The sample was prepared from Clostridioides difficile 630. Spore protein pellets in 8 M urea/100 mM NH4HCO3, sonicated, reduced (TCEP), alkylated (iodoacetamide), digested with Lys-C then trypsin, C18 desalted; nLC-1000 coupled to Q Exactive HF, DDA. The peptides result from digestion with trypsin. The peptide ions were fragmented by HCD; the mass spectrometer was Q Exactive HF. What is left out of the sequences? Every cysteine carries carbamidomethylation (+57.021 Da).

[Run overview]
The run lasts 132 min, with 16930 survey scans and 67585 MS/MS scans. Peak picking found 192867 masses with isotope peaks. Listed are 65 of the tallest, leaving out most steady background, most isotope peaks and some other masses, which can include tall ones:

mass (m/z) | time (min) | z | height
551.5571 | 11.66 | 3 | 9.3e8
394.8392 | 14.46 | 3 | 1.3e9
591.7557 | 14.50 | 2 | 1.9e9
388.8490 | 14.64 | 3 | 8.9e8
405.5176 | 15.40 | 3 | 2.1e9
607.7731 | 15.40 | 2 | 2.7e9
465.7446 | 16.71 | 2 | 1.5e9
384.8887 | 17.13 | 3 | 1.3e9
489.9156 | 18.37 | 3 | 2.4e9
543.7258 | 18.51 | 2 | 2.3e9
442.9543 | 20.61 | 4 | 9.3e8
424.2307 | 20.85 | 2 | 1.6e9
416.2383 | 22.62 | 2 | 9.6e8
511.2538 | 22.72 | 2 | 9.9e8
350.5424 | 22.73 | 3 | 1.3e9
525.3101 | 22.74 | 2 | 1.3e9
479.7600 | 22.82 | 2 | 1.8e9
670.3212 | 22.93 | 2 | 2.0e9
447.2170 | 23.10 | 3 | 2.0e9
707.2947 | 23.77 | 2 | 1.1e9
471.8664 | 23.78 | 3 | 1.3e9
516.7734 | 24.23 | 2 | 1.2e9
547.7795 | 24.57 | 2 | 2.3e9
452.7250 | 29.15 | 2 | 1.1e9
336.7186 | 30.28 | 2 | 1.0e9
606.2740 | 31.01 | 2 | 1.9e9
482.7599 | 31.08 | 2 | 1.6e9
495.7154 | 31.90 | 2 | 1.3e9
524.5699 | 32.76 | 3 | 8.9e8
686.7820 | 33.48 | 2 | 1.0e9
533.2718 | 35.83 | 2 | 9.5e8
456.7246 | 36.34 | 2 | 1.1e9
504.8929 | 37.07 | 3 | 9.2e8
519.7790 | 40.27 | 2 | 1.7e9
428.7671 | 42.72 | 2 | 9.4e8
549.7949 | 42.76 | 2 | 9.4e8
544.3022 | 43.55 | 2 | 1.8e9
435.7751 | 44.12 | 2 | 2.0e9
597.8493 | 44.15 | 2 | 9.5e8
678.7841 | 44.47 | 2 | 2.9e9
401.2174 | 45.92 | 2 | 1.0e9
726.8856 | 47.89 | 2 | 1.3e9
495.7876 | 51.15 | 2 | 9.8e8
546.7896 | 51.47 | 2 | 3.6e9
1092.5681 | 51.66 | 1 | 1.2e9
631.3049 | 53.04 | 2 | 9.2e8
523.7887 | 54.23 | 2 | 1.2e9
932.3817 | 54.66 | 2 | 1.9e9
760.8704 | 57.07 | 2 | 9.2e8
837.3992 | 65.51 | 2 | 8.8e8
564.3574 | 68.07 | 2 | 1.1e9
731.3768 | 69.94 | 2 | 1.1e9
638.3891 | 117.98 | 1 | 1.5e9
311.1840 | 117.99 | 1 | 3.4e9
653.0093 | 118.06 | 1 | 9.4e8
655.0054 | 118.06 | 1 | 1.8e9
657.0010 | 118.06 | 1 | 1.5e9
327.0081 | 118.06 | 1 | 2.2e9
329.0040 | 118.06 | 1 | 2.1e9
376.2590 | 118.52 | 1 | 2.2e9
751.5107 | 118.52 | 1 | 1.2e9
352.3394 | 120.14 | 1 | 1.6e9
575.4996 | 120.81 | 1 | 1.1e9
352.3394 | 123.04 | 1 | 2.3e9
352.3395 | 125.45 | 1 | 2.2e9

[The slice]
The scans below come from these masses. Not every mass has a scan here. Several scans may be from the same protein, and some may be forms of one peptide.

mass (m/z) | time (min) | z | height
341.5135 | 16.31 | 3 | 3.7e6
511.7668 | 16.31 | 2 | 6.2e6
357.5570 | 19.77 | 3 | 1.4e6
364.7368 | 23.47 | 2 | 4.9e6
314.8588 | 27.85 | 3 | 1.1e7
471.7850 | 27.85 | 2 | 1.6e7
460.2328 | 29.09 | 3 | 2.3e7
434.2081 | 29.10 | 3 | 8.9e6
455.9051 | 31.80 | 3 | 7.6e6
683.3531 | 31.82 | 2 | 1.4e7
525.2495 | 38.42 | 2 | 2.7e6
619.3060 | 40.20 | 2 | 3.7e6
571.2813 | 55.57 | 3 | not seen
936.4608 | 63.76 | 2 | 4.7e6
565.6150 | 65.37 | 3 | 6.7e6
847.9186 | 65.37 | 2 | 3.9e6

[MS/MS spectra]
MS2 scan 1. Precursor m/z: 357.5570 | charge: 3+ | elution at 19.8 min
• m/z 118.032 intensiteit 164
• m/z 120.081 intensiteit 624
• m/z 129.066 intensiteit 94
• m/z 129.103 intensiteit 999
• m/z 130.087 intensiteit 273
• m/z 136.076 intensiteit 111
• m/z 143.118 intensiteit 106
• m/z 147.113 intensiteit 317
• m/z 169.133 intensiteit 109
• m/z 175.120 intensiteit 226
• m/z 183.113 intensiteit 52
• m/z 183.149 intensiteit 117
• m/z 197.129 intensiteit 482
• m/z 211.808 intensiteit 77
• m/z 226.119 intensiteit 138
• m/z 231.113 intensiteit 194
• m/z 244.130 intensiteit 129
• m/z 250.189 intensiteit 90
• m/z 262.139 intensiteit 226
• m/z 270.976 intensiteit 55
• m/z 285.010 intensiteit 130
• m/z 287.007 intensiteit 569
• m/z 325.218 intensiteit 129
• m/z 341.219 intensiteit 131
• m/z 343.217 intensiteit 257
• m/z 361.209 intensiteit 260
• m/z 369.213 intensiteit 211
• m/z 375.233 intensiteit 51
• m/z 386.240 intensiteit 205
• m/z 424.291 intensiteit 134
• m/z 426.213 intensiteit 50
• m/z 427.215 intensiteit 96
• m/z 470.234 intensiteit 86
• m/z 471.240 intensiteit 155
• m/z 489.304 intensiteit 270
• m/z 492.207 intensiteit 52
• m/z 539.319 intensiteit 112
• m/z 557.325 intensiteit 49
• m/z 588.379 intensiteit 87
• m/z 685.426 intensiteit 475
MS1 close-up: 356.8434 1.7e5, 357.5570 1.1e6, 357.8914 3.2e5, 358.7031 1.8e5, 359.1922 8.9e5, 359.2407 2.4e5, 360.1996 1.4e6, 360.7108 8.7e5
What each peak is: 129.103 [y1-H2O], 685.426 [y6], 147.113 [y1], 130.087 [y1-NH3], 489.304 [y4], 361.209 [y3], 343.217 [y6 2+], 262.139 [y2], 369.213 [b4-NH3], 386.240 [b4], 424.291 [int PVKV], 244.130 [y2-H2O], 539.319 [int PVKVD], 588.379 [y5]
Putative IDs:
* KSGIPVKVDK [very high]

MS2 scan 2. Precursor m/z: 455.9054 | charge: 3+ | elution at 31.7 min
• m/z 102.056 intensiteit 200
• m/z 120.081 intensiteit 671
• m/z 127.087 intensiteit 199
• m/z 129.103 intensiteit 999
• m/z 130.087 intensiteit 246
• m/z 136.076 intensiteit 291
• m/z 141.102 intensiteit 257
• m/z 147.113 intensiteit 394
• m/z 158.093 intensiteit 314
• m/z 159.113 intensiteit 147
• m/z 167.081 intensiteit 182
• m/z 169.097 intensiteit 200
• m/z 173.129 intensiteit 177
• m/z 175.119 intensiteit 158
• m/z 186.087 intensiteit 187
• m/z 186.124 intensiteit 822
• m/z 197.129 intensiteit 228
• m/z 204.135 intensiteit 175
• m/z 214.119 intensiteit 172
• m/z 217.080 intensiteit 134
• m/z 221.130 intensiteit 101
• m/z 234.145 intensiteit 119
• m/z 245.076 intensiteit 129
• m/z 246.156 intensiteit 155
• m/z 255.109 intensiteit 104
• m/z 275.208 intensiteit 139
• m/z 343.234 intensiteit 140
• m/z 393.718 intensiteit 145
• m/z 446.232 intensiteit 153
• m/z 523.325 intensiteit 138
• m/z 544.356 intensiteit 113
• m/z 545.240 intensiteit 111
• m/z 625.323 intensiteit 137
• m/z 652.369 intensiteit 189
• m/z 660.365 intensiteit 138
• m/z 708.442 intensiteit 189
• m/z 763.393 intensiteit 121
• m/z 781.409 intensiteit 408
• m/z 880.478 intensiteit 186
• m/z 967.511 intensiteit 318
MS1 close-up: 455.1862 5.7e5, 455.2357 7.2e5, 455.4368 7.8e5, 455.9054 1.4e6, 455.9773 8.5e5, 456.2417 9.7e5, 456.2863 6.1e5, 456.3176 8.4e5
What each peak is: 129.103 [y1-H2O], 186.124 [a2], 120.081 [imm F], 781.409 [y6], 147.113 [y1], 967.511 [y8], 158.093 [int NA-CO], 130.087 [y1-NH3], 102.056 [imm E], 652.369 [y5], 186.087 [int NA], 880.478 [y7], 214.119 [b2], 275.208 [y2], 523.325 [y4], 763.393 [y6-H2O]
Putative IDs:
* NVNASVEETFKK [very high]

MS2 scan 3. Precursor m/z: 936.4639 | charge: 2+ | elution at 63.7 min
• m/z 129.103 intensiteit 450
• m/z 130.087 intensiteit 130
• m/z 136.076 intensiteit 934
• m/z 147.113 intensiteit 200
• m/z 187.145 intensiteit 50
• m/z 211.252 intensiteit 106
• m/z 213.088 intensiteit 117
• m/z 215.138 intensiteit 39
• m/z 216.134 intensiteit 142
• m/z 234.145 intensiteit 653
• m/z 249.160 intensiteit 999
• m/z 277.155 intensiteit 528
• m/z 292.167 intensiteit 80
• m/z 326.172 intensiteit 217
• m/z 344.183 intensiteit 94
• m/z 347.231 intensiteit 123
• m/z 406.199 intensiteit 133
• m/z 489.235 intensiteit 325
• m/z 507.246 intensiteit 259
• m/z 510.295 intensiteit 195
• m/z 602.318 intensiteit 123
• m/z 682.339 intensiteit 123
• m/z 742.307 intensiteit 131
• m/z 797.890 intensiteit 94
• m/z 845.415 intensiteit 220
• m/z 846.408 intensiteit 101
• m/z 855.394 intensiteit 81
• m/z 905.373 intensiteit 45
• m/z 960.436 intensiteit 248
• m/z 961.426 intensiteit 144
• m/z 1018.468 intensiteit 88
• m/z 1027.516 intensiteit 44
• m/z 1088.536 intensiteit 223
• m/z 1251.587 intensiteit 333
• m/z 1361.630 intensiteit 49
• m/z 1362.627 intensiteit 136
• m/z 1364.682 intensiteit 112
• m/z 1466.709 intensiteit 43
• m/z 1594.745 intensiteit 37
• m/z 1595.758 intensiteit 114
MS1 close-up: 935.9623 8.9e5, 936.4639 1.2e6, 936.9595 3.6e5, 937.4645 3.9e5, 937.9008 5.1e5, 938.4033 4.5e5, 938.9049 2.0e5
What each peak is: 249.160 [a2], 136.076 [imm Y], 234.145 [y2], 277.155 [b2], 129.103 [y1-H2O], 1251.587 [y10], 489.235 [b4-H2O], 507.246 [b4], 960.436 [y8], 1088.536 [y9], 845.415 [y7], 326.172 [int IET-H2O], 147.113 [y1], 510.295 [y4], 216.134 [y2-H2O], 1362.627 [b11 13C], 406.199 [b3], 130.087 [y1-NH3], 682.339 [y6], 602.318 [b5-H2O], 347.231 [y3], 1364.682 [y11], 797.890 [y13 2+], 344.183 [int IET], 292.167 [int YK], 187.145 [int TI-CO], 1361.630 [b11], 215.138 [int TI]
Putative IDs:
* YIETIYKDYGDYISK isolated at M+1 [very high]

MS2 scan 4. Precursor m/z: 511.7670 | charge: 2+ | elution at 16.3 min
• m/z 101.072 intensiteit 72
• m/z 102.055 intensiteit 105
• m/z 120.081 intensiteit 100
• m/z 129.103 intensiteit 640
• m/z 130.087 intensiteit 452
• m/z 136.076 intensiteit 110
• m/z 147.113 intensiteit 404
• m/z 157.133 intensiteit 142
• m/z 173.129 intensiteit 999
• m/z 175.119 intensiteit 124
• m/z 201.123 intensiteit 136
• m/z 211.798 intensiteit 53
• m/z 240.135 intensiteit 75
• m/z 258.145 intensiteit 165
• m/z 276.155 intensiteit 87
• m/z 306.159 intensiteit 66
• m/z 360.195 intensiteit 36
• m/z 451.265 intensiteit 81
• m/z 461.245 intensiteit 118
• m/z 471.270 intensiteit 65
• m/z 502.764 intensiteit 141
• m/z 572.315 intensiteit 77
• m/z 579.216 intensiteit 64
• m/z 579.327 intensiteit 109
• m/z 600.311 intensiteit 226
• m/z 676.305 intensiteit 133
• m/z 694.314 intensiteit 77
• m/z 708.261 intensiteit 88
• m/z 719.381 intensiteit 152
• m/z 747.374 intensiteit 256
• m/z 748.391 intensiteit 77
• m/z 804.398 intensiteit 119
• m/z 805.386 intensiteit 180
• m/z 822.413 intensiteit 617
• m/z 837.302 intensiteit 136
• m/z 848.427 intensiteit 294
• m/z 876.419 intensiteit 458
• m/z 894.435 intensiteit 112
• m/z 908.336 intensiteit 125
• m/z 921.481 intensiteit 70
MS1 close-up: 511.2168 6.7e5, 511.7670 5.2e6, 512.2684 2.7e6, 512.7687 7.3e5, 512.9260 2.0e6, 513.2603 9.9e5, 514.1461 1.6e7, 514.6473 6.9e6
What each peak is: 173.129 [a2], 129.103 [y1-H2O], 822.413 [y6], 876.419 [b7], 130.087 [y1-NH3], 147.113 [y1], 848.427 [a7], 747.374 [b6], 600.311 [b5], 805.386 [y6-NH3], 258.145 [y2-H2O], 719.381 [a6], 502.764 [parent-H2O 2+], 201.123 [b2], 804.398 [y6-H2O], 461.245 [y7 2+], 102.055 [imm E], 120.081 [imm F], 276.155 [y2], 572.315 [a5], 921.481 [y7], 471.270 [b4]
Putative IDs:
* TVNREFEK [very high]

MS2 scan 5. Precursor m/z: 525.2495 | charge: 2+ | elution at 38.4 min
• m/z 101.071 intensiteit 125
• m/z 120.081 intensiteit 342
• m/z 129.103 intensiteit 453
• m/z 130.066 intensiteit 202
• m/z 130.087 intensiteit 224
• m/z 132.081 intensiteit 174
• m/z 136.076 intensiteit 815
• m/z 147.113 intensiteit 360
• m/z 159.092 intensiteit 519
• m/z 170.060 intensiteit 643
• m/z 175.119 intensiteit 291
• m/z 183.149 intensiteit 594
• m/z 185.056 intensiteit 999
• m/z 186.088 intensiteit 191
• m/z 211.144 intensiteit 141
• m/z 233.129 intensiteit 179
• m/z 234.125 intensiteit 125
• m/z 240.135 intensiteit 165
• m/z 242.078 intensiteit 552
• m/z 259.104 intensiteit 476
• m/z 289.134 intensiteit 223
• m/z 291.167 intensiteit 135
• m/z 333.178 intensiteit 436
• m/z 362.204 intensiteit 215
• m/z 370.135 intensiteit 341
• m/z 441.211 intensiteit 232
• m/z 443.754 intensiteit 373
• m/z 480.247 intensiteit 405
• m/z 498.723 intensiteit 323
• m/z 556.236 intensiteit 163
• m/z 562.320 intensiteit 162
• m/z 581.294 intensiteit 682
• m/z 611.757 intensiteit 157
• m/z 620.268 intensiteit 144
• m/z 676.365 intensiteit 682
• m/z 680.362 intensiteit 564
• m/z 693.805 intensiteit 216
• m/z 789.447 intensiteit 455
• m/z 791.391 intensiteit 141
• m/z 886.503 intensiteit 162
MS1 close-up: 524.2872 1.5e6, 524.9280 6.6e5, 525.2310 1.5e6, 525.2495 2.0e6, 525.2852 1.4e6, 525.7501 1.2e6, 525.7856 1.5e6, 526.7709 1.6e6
What each peak is: 185.056 [b2], 581.294 [y5], 680.362 [y6], 242.078 [b3], 129.103 [y1-H2O], 333.178 [y3], 480.247 [y4], 147.113 [y1], 120.081 [imm F], 370.135 [b4], 130.087 [y1-NH3], 791.391 [y7-NH3], 101.071 [imm Q]
Putative IDs:
* SN(-17.03)GQVTFGEK [moderate]

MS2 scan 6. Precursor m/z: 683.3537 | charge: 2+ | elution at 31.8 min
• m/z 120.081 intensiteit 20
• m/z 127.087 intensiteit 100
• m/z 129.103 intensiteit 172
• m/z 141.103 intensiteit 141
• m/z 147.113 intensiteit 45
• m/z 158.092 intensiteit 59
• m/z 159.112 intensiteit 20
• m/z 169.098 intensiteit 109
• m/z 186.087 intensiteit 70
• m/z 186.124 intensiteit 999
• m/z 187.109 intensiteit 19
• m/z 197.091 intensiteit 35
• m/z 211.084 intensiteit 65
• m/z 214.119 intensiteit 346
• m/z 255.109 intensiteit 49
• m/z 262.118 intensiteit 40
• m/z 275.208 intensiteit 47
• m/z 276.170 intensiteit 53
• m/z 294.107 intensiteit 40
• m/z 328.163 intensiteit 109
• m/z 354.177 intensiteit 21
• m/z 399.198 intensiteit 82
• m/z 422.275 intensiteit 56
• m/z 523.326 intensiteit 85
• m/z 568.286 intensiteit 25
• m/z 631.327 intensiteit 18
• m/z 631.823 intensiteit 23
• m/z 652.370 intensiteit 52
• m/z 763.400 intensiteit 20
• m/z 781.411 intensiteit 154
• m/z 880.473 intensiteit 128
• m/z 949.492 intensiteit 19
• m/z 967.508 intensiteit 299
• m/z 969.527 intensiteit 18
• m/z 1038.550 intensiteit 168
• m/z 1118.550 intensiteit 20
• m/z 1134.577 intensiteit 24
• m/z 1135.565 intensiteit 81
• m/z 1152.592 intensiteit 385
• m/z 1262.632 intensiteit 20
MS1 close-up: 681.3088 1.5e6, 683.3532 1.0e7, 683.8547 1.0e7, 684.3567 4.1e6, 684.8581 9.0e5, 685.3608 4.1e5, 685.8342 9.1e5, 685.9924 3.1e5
The same neutral mass as scan 2, at another charge and at about the same time. Shared peaks include that scan's b2, y1, y2, y4, y5, y6, y7 and y8.
What each peak is: 186.124 [a2], 1152.592 [y10], 214.119 [b2], 967.508 [y8], 129.103 [y1-H2O], 1038.550 [y9], 781.411 [y6], 880.473 [y7], 169.098 [int SV-H2O], 328.163 [b3], 523.326 [y4], 399.198 [b4], 1135.565 [y10-NH3], 186.087 [int NA], 158.092 [int NA-CO], 422.275 [y3], 276.170 [int FK], 652.370 [y5], 275.208 [y2], 147.113 [y1], 197.091 [b2-NH3], 568.286 [y10-NH3 2+], 1134.577 [y10-H2O], 120.081 [imm F], 159.112 [int SV-CO], 763.400 [y6-H2O], 949.492 [y8-H2O], 187.109 [int SV]
Putative IDs:
* NVNASVEETFKK [very high]

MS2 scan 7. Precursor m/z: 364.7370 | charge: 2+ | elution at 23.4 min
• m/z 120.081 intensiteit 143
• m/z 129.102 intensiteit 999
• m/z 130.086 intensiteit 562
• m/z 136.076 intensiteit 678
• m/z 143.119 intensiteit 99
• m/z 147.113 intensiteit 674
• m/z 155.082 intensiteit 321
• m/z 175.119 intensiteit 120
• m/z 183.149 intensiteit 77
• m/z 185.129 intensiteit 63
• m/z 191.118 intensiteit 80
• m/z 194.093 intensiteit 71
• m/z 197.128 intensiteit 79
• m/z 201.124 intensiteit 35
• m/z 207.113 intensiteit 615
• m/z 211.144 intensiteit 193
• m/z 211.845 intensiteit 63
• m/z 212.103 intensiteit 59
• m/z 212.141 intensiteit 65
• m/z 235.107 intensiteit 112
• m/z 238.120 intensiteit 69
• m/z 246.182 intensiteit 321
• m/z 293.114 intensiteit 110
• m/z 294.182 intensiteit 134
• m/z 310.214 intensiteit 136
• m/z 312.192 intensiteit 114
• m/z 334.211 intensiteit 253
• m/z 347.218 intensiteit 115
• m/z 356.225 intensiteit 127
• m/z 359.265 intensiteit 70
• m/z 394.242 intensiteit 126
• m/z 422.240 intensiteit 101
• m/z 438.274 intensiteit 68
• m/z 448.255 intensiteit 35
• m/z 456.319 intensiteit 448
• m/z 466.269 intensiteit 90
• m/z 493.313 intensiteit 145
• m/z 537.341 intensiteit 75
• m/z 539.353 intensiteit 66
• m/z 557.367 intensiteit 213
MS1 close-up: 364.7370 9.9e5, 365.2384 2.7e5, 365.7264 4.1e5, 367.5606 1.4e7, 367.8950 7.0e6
What each peak is: 129.102 [y1-H2O], 147.113 [y1], 130.086 [y1-NH3], 456.319 [y4], 246.182 [y2], 310.214 [int IPV], 356.225 [parent-NH3 2+], 466.269 [b5-NH3]
Putative IDs:
* KSGIPVK [very low]

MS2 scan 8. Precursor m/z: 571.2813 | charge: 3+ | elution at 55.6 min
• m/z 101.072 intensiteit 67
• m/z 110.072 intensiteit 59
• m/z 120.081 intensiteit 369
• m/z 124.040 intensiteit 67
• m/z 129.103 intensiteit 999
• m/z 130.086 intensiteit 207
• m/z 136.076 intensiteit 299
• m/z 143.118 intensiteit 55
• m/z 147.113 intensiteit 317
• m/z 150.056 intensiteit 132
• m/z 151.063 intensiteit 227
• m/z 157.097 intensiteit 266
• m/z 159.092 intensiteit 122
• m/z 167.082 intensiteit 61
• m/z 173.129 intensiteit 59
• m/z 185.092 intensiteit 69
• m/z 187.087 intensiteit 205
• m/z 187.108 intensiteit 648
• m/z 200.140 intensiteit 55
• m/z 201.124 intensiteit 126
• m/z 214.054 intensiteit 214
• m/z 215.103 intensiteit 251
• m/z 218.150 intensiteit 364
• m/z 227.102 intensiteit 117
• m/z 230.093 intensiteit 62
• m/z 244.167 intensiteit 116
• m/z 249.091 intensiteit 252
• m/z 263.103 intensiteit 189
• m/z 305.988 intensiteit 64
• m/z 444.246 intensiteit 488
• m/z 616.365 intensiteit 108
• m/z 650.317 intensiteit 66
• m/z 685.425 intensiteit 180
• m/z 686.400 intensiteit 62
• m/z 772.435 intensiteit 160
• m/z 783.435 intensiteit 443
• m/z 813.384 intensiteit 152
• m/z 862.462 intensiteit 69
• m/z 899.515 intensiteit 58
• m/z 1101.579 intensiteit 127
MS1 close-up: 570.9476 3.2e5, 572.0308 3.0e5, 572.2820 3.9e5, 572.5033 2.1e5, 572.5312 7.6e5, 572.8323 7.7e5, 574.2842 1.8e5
What each peak is: 129.103 [y1-H2O], 444.246 [y4], 120.081 [imm F], 218.150 [y2], 147.113 [y1], 249.091 [b2], 130.086 [y1-NH3], 685.425 [y6], 1101.579 [y10], 201.124 [y2-NH3], 185.092 [b2-CH4SO], 899.515 [y8], 200.140 [y2-H2O]
Putative IDs:
* TM(+15.99)FDVDSDVLKPEAK isolated at M+1 [very high]

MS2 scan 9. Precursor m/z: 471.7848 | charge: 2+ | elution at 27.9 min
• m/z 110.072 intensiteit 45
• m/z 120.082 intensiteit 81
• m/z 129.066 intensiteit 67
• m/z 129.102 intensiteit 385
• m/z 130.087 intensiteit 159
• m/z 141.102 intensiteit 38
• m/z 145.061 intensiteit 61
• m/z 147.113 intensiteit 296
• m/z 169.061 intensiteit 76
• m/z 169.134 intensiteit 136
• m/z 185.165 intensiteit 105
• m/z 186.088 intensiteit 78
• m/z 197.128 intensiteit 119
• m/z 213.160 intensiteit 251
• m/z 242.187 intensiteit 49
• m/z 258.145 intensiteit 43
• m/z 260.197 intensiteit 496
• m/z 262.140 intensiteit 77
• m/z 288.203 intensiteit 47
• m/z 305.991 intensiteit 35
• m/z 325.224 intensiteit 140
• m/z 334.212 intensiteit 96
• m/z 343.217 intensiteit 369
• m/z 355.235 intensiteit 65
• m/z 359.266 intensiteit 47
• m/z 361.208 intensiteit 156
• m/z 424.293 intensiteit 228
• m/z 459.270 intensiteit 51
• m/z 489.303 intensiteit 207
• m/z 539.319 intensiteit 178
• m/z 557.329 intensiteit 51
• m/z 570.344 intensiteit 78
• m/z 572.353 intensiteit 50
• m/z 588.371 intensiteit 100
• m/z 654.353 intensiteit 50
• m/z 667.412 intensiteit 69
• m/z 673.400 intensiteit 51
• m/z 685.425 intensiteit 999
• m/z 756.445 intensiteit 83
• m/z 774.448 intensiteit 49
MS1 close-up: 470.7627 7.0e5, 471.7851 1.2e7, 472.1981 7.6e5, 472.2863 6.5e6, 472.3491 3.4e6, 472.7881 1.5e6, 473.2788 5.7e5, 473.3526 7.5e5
Compared with scan 1, this peptide measures about 128.09 Da lighter. The peaks in common include that scan's y1, y2, y3, y4, y5, y6 and y6 2+. Moved by the same mass: that scan's b4 to 258.145 (b3 here).
What each peak is: 685.425 [y6], 129.102 [y1-H2O], 343.217 [y6 2+], 147.113 [y1], 424.293 [int PVKV], 489.303 [y4], 539.319 [int PVKVD], 130.087 [y1-NH3], 361.208 [y3], 325.224 [int PVK], 169.134 [int PV-CO], 197.128 [int PV], 588.371 [y5], 334.212 [y6-H2O 2+], 262.140 [y2], 667.412 [y6-H2O], 145.061 [b2], 258.145 [b3]
Putative IDs:
* SGIPVKVDK [very high]

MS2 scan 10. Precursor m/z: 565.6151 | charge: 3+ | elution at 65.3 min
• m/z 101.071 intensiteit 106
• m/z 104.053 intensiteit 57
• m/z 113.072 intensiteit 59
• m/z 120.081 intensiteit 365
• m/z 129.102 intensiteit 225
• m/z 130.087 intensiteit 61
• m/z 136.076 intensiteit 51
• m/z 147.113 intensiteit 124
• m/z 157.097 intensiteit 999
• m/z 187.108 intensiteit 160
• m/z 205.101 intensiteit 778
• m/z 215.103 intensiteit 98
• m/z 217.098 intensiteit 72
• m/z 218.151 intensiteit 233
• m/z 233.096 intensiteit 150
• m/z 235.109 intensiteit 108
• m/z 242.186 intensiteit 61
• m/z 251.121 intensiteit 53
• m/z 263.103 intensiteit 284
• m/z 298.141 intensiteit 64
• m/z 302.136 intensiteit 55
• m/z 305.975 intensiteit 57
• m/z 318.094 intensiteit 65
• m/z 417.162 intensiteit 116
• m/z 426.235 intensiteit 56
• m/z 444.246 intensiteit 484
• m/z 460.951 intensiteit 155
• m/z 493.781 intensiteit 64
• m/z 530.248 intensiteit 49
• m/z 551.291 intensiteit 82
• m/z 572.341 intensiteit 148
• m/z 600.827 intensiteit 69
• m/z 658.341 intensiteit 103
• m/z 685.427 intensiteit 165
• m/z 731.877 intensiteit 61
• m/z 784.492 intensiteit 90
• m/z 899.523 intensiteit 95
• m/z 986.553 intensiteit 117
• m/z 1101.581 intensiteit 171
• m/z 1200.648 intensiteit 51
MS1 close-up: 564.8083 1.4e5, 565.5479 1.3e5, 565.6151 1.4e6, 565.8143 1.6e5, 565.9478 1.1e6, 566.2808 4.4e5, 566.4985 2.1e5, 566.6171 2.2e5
What each peak is: 205.101 [a2], 444.246 [y4], 120.081 [imm F], 263.103 [int FD], 218.151 [y2], 129.102 [y1-H2O], 1101.581 [y10], 685.427 [y6], 187.108 [int DV-CO], 233.096 [b2], 572.341 [y5], 147.113 [y1], 986.553 [y9], 417.162 [int DVDS], 235.109 [int FD-CO], 658.341 [y12 2+], 215.103 [int DV], 899.523 [y8], 784.492 [y7], 551.291 [y10 2+], 600.827 [y11 2+], 318.094 [int DSD], 298.141 [int PEA], 493.781 [y9 2+], 731.877 [y13 2+], 130.087 [y1-NH3], 242.186 [int LK], 104.053 [imm M], 426.235 [y4-H2O], 302.136 [int VDS], 1200.648 [y11]
Putative IDs:
* TMFDVDSDVLKPEAK [very high]

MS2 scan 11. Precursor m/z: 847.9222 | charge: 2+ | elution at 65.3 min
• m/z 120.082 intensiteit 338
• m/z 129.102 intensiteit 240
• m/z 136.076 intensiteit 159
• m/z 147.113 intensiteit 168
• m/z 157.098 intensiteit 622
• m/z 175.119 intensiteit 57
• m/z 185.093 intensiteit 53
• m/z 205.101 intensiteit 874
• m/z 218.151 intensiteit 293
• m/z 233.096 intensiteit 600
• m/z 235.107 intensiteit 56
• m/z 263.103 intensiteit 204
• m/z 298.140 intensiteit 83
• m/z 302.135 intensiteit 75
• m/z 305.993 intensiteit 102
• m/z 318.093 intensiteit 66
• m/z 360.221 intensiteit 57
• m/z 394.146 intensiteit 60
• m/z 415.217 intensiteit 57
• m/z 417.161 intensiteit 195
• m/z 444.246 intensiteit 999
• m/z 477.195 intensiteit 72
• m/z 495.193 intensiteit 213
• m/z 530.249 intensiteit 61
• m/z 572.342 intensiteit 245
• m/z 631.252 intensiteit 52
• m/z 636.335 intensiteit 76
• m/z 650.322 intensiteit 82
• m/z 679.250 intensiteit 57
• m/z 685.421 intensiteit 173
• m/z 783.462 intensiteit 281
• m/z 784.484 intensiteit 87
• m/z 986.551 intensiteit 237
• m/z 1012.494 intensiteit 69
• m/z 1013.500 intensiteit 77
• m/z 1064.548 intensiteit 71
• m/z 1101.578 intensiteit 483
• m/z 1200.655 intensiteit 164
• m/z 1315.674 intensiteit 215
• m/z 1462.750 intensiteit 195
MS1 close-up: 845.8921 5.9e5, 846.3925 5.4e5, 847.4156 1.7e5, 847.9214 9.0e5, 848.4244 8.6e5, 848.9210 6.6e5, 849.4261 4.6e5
Same neutral mass as scan 10, at another charge and at about the same time. The peaks in common include scan 10's y2, y4, y5, y6, y7, y9, y10 and y11.
What each peak is: 444.246 [y4], 205.101 [a2], 233.096 [b2], 1101.578 [y10], 120.082 [imm F], 218.151 [y2], 572.342 [y5], 129.102 [y1-H2O], 986.551 [y9], 1315.674 [y12], 495.193 [b4], 263.103 [int FD], 417.161 [int DVDS], 1462.750 [y13], 685.421 [y6], 147.113 [y1], 1200.655 [y11], 784.484 [y7], 298.140 [int PEA], 302.135 [int VDS], 318.093 [int DSD], 394.146 [int MFD], 415.217 [int SDVL], 235.107 [int FD-CO]
Putative IDs:
* TMFDVDSDVLKPEAK [very high]

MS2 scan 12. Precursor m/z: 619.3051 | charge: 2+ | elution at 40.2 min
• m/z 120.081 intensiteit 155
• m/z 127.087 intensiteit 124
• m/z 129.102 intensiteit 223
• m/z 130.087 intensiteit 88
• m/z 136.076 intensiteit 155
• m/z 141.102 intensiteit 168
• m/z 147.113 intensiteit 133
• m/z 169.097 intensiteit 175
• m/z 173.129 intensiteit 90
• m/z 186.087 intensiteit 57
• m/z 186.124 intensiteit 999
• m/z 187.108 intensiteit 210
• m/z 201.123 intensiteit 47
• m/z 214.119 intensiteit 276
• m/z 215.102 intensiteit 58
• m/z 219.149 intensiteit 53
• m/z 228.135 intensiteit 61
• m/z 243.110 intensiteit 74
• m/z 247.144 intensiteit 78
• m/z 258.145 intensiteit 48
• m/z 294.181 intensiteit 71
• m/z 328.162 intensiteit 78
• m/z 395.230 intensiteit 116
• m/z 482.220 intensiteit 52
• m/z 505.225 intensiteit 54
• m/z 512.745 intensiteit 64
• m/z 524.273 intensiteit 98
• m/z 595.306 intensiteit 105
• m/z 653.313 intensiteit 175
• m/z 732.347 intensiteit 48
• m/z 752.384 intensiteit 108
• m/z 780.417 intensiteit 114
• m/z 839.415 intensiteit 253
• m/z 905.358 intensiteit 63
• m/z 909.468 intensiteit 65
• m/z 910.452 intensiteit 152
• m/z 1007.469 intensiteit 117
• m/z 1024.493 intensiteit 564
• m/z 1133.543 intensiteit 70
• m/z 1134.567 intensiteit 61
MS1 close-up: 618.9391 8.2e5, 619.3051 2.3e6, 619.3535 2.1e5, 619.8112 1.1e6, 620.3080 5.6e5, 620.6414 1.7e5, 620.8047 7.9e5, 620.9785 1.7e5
Relative to scan 6, this peptide measures about 128.10 Da lighter. Shared peaks include scan 6's b2, b3 and y1. Shifted by that mass: scan 6's y3 to 294.181 (y2 here), y4 to 395.230 (y3 here), y5 to 524.273 (y4 here), y6 to 653.313 (y5 here), y7 to 752.384 (y6 here).
What each peak is: 186.124 [a2], 1024.493 [y9], 214.119 [b2], 839.415 [y7], 129.102 [y1-H2O], 187.108 [int SV], 169.097 [int SV-H2O], 653.313 [y5], 120.081 [imm F], 910.452 [y8], 147.113 [y1], 1007.469 [y9-NH3], 395.230 [y3], 752.384 [y6], 524.273 [y4], 130.087 [y1-NH3], 328.162 [b3], 294.181 [y2], 186.087 [int NA], 258.145 [int ASV]
Putative IDs:
* NVNASVEETFK [very high]

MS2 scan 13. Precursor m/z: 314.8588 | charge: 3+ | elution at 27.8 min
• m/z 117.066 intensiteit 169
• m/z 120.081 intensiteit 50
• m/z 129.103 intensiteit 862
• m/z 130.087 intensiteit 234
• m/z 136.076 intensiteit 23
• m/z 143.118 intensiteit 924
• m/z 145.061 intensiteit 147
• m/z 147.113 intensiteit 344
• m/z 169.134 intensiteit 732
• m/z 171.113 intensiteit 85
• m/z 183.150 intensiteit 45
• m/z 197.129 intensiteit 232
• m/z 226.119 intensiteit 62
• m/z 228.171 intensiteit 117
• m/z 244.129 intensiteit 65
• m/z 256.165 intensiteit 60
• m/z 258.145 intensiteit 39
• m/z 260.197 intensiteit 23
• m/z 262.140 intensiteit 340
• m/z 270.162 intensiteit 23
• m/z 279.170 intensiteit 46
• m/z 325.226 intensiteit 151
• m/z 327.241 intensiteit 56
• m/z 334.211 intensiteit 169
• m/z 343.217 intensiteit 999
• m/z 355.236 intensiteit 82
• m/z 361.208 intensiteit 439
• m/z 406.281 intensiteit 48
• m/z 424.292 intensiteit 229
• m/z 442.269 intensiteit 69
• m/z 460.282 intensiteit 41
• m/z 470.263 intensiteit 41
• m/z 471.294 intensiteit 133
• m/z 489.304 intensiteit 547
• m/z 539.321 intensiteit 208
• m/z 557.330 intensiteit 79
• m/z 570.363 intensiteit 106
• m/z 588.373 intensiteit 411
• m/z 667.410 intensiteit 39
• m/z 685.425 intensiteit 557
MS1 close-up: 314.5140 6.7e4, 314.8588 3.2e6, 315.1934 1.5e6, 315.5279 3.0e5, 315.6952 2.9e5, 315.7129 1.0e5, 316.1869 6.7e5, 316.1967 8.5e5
Same neutral mass as scan 9, in a different charge state and at about the same time. Recurring here: scan 9's b3, y1, y2, y3, y4, y5, y6 and y6 2+.
What each peak is: 343.217 [y6 2+], 143.118 [int GI-CO], 129.103 [y1-H2O], 169.134 [int PV-CO], 685.425 [y6], 489.304 [y4], 361.208 [y3], 588.373 [y5], 147.113 [y1], 262.140 [y2], 130.087 [y1-NH3], 197.129 [int PV], 424.292 [int PVKV], 539.321 [int PVKVD], 334.211 [y6-H2O 2+], 117.066 [a2], 325.226 [int PVK], 145.061 [b2], 471.294 [y4-H2O], 228.171 [int VK], 570.363 [y5-H2O], 171.113 [int GI], 442.269 [int VKVD], 244.129 [y2-H2O], 327.241 [int VKV], 258.145 [b3], 667.410 [y6-H2O]
Putative IDs:
* SGIPVKVDK [very high]

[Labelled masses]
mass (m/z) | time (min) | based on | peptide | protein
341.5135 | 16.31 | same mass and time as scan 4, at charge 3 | TVNREFEK | Membrane protein (Q187N8)
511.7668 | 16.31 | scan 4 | TVNREFEK | Membrane protein (Q187N8)
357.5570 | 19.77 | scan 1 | KSGIPVKVDK | Membrane protein (Q187N8)
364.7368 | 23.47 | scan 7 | KSGIPVK (only a guess) | Membrane protein (Q187N8), if the peptide is right
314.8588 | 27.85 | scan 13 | SGIPVKVDK | Membrane protein (Q187N8)
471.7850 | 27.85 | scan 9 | SGIPVKVDK | Membrane protein (Q187N8)
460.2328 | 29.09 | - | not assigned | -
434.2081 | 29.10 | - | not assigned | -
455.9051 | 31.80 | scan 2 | NVNASVEETFKK | Membrane protein (Q187N8)
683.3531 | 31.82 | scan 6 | NVNASVEETFKK | Membrane protein (Q187N8)
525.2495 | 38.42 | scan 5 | SN(-17.03)GQVTFGEK (uncertain) | Membrane protein (Q187N8), if the peptide is right
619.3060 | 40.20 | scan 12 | NVNASVEETFK | Membrane protein (Q187N8)
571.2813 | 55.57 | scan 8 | TM(+15.99)FDVDSDVLKPEAK isolated at M+1 | Membrane protein (Q187N8)
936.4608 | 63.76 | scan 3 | YIETIYKDYGDYISK isolated at M+1 | Membrane protein (Q187N8)
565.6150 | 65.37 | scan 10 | TMFDVDSDVLKPEAK | Membrane protein (Q187N8)
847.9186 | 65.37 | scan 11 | TMFDVDSDVLKPEAK | Membrane protein (Q187N8)

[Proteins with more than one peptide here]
- Scans 1, 2, 3, 4, 6, 8, 9, 10, 11, 12 and 13: 7 peptides of Membrane protein (CD630_19290, Q187N8). These scans cover residues 8-15, 54-74, 85-99 and 109-123 of its 210 residues. Scans 5 and 7 may belong here too.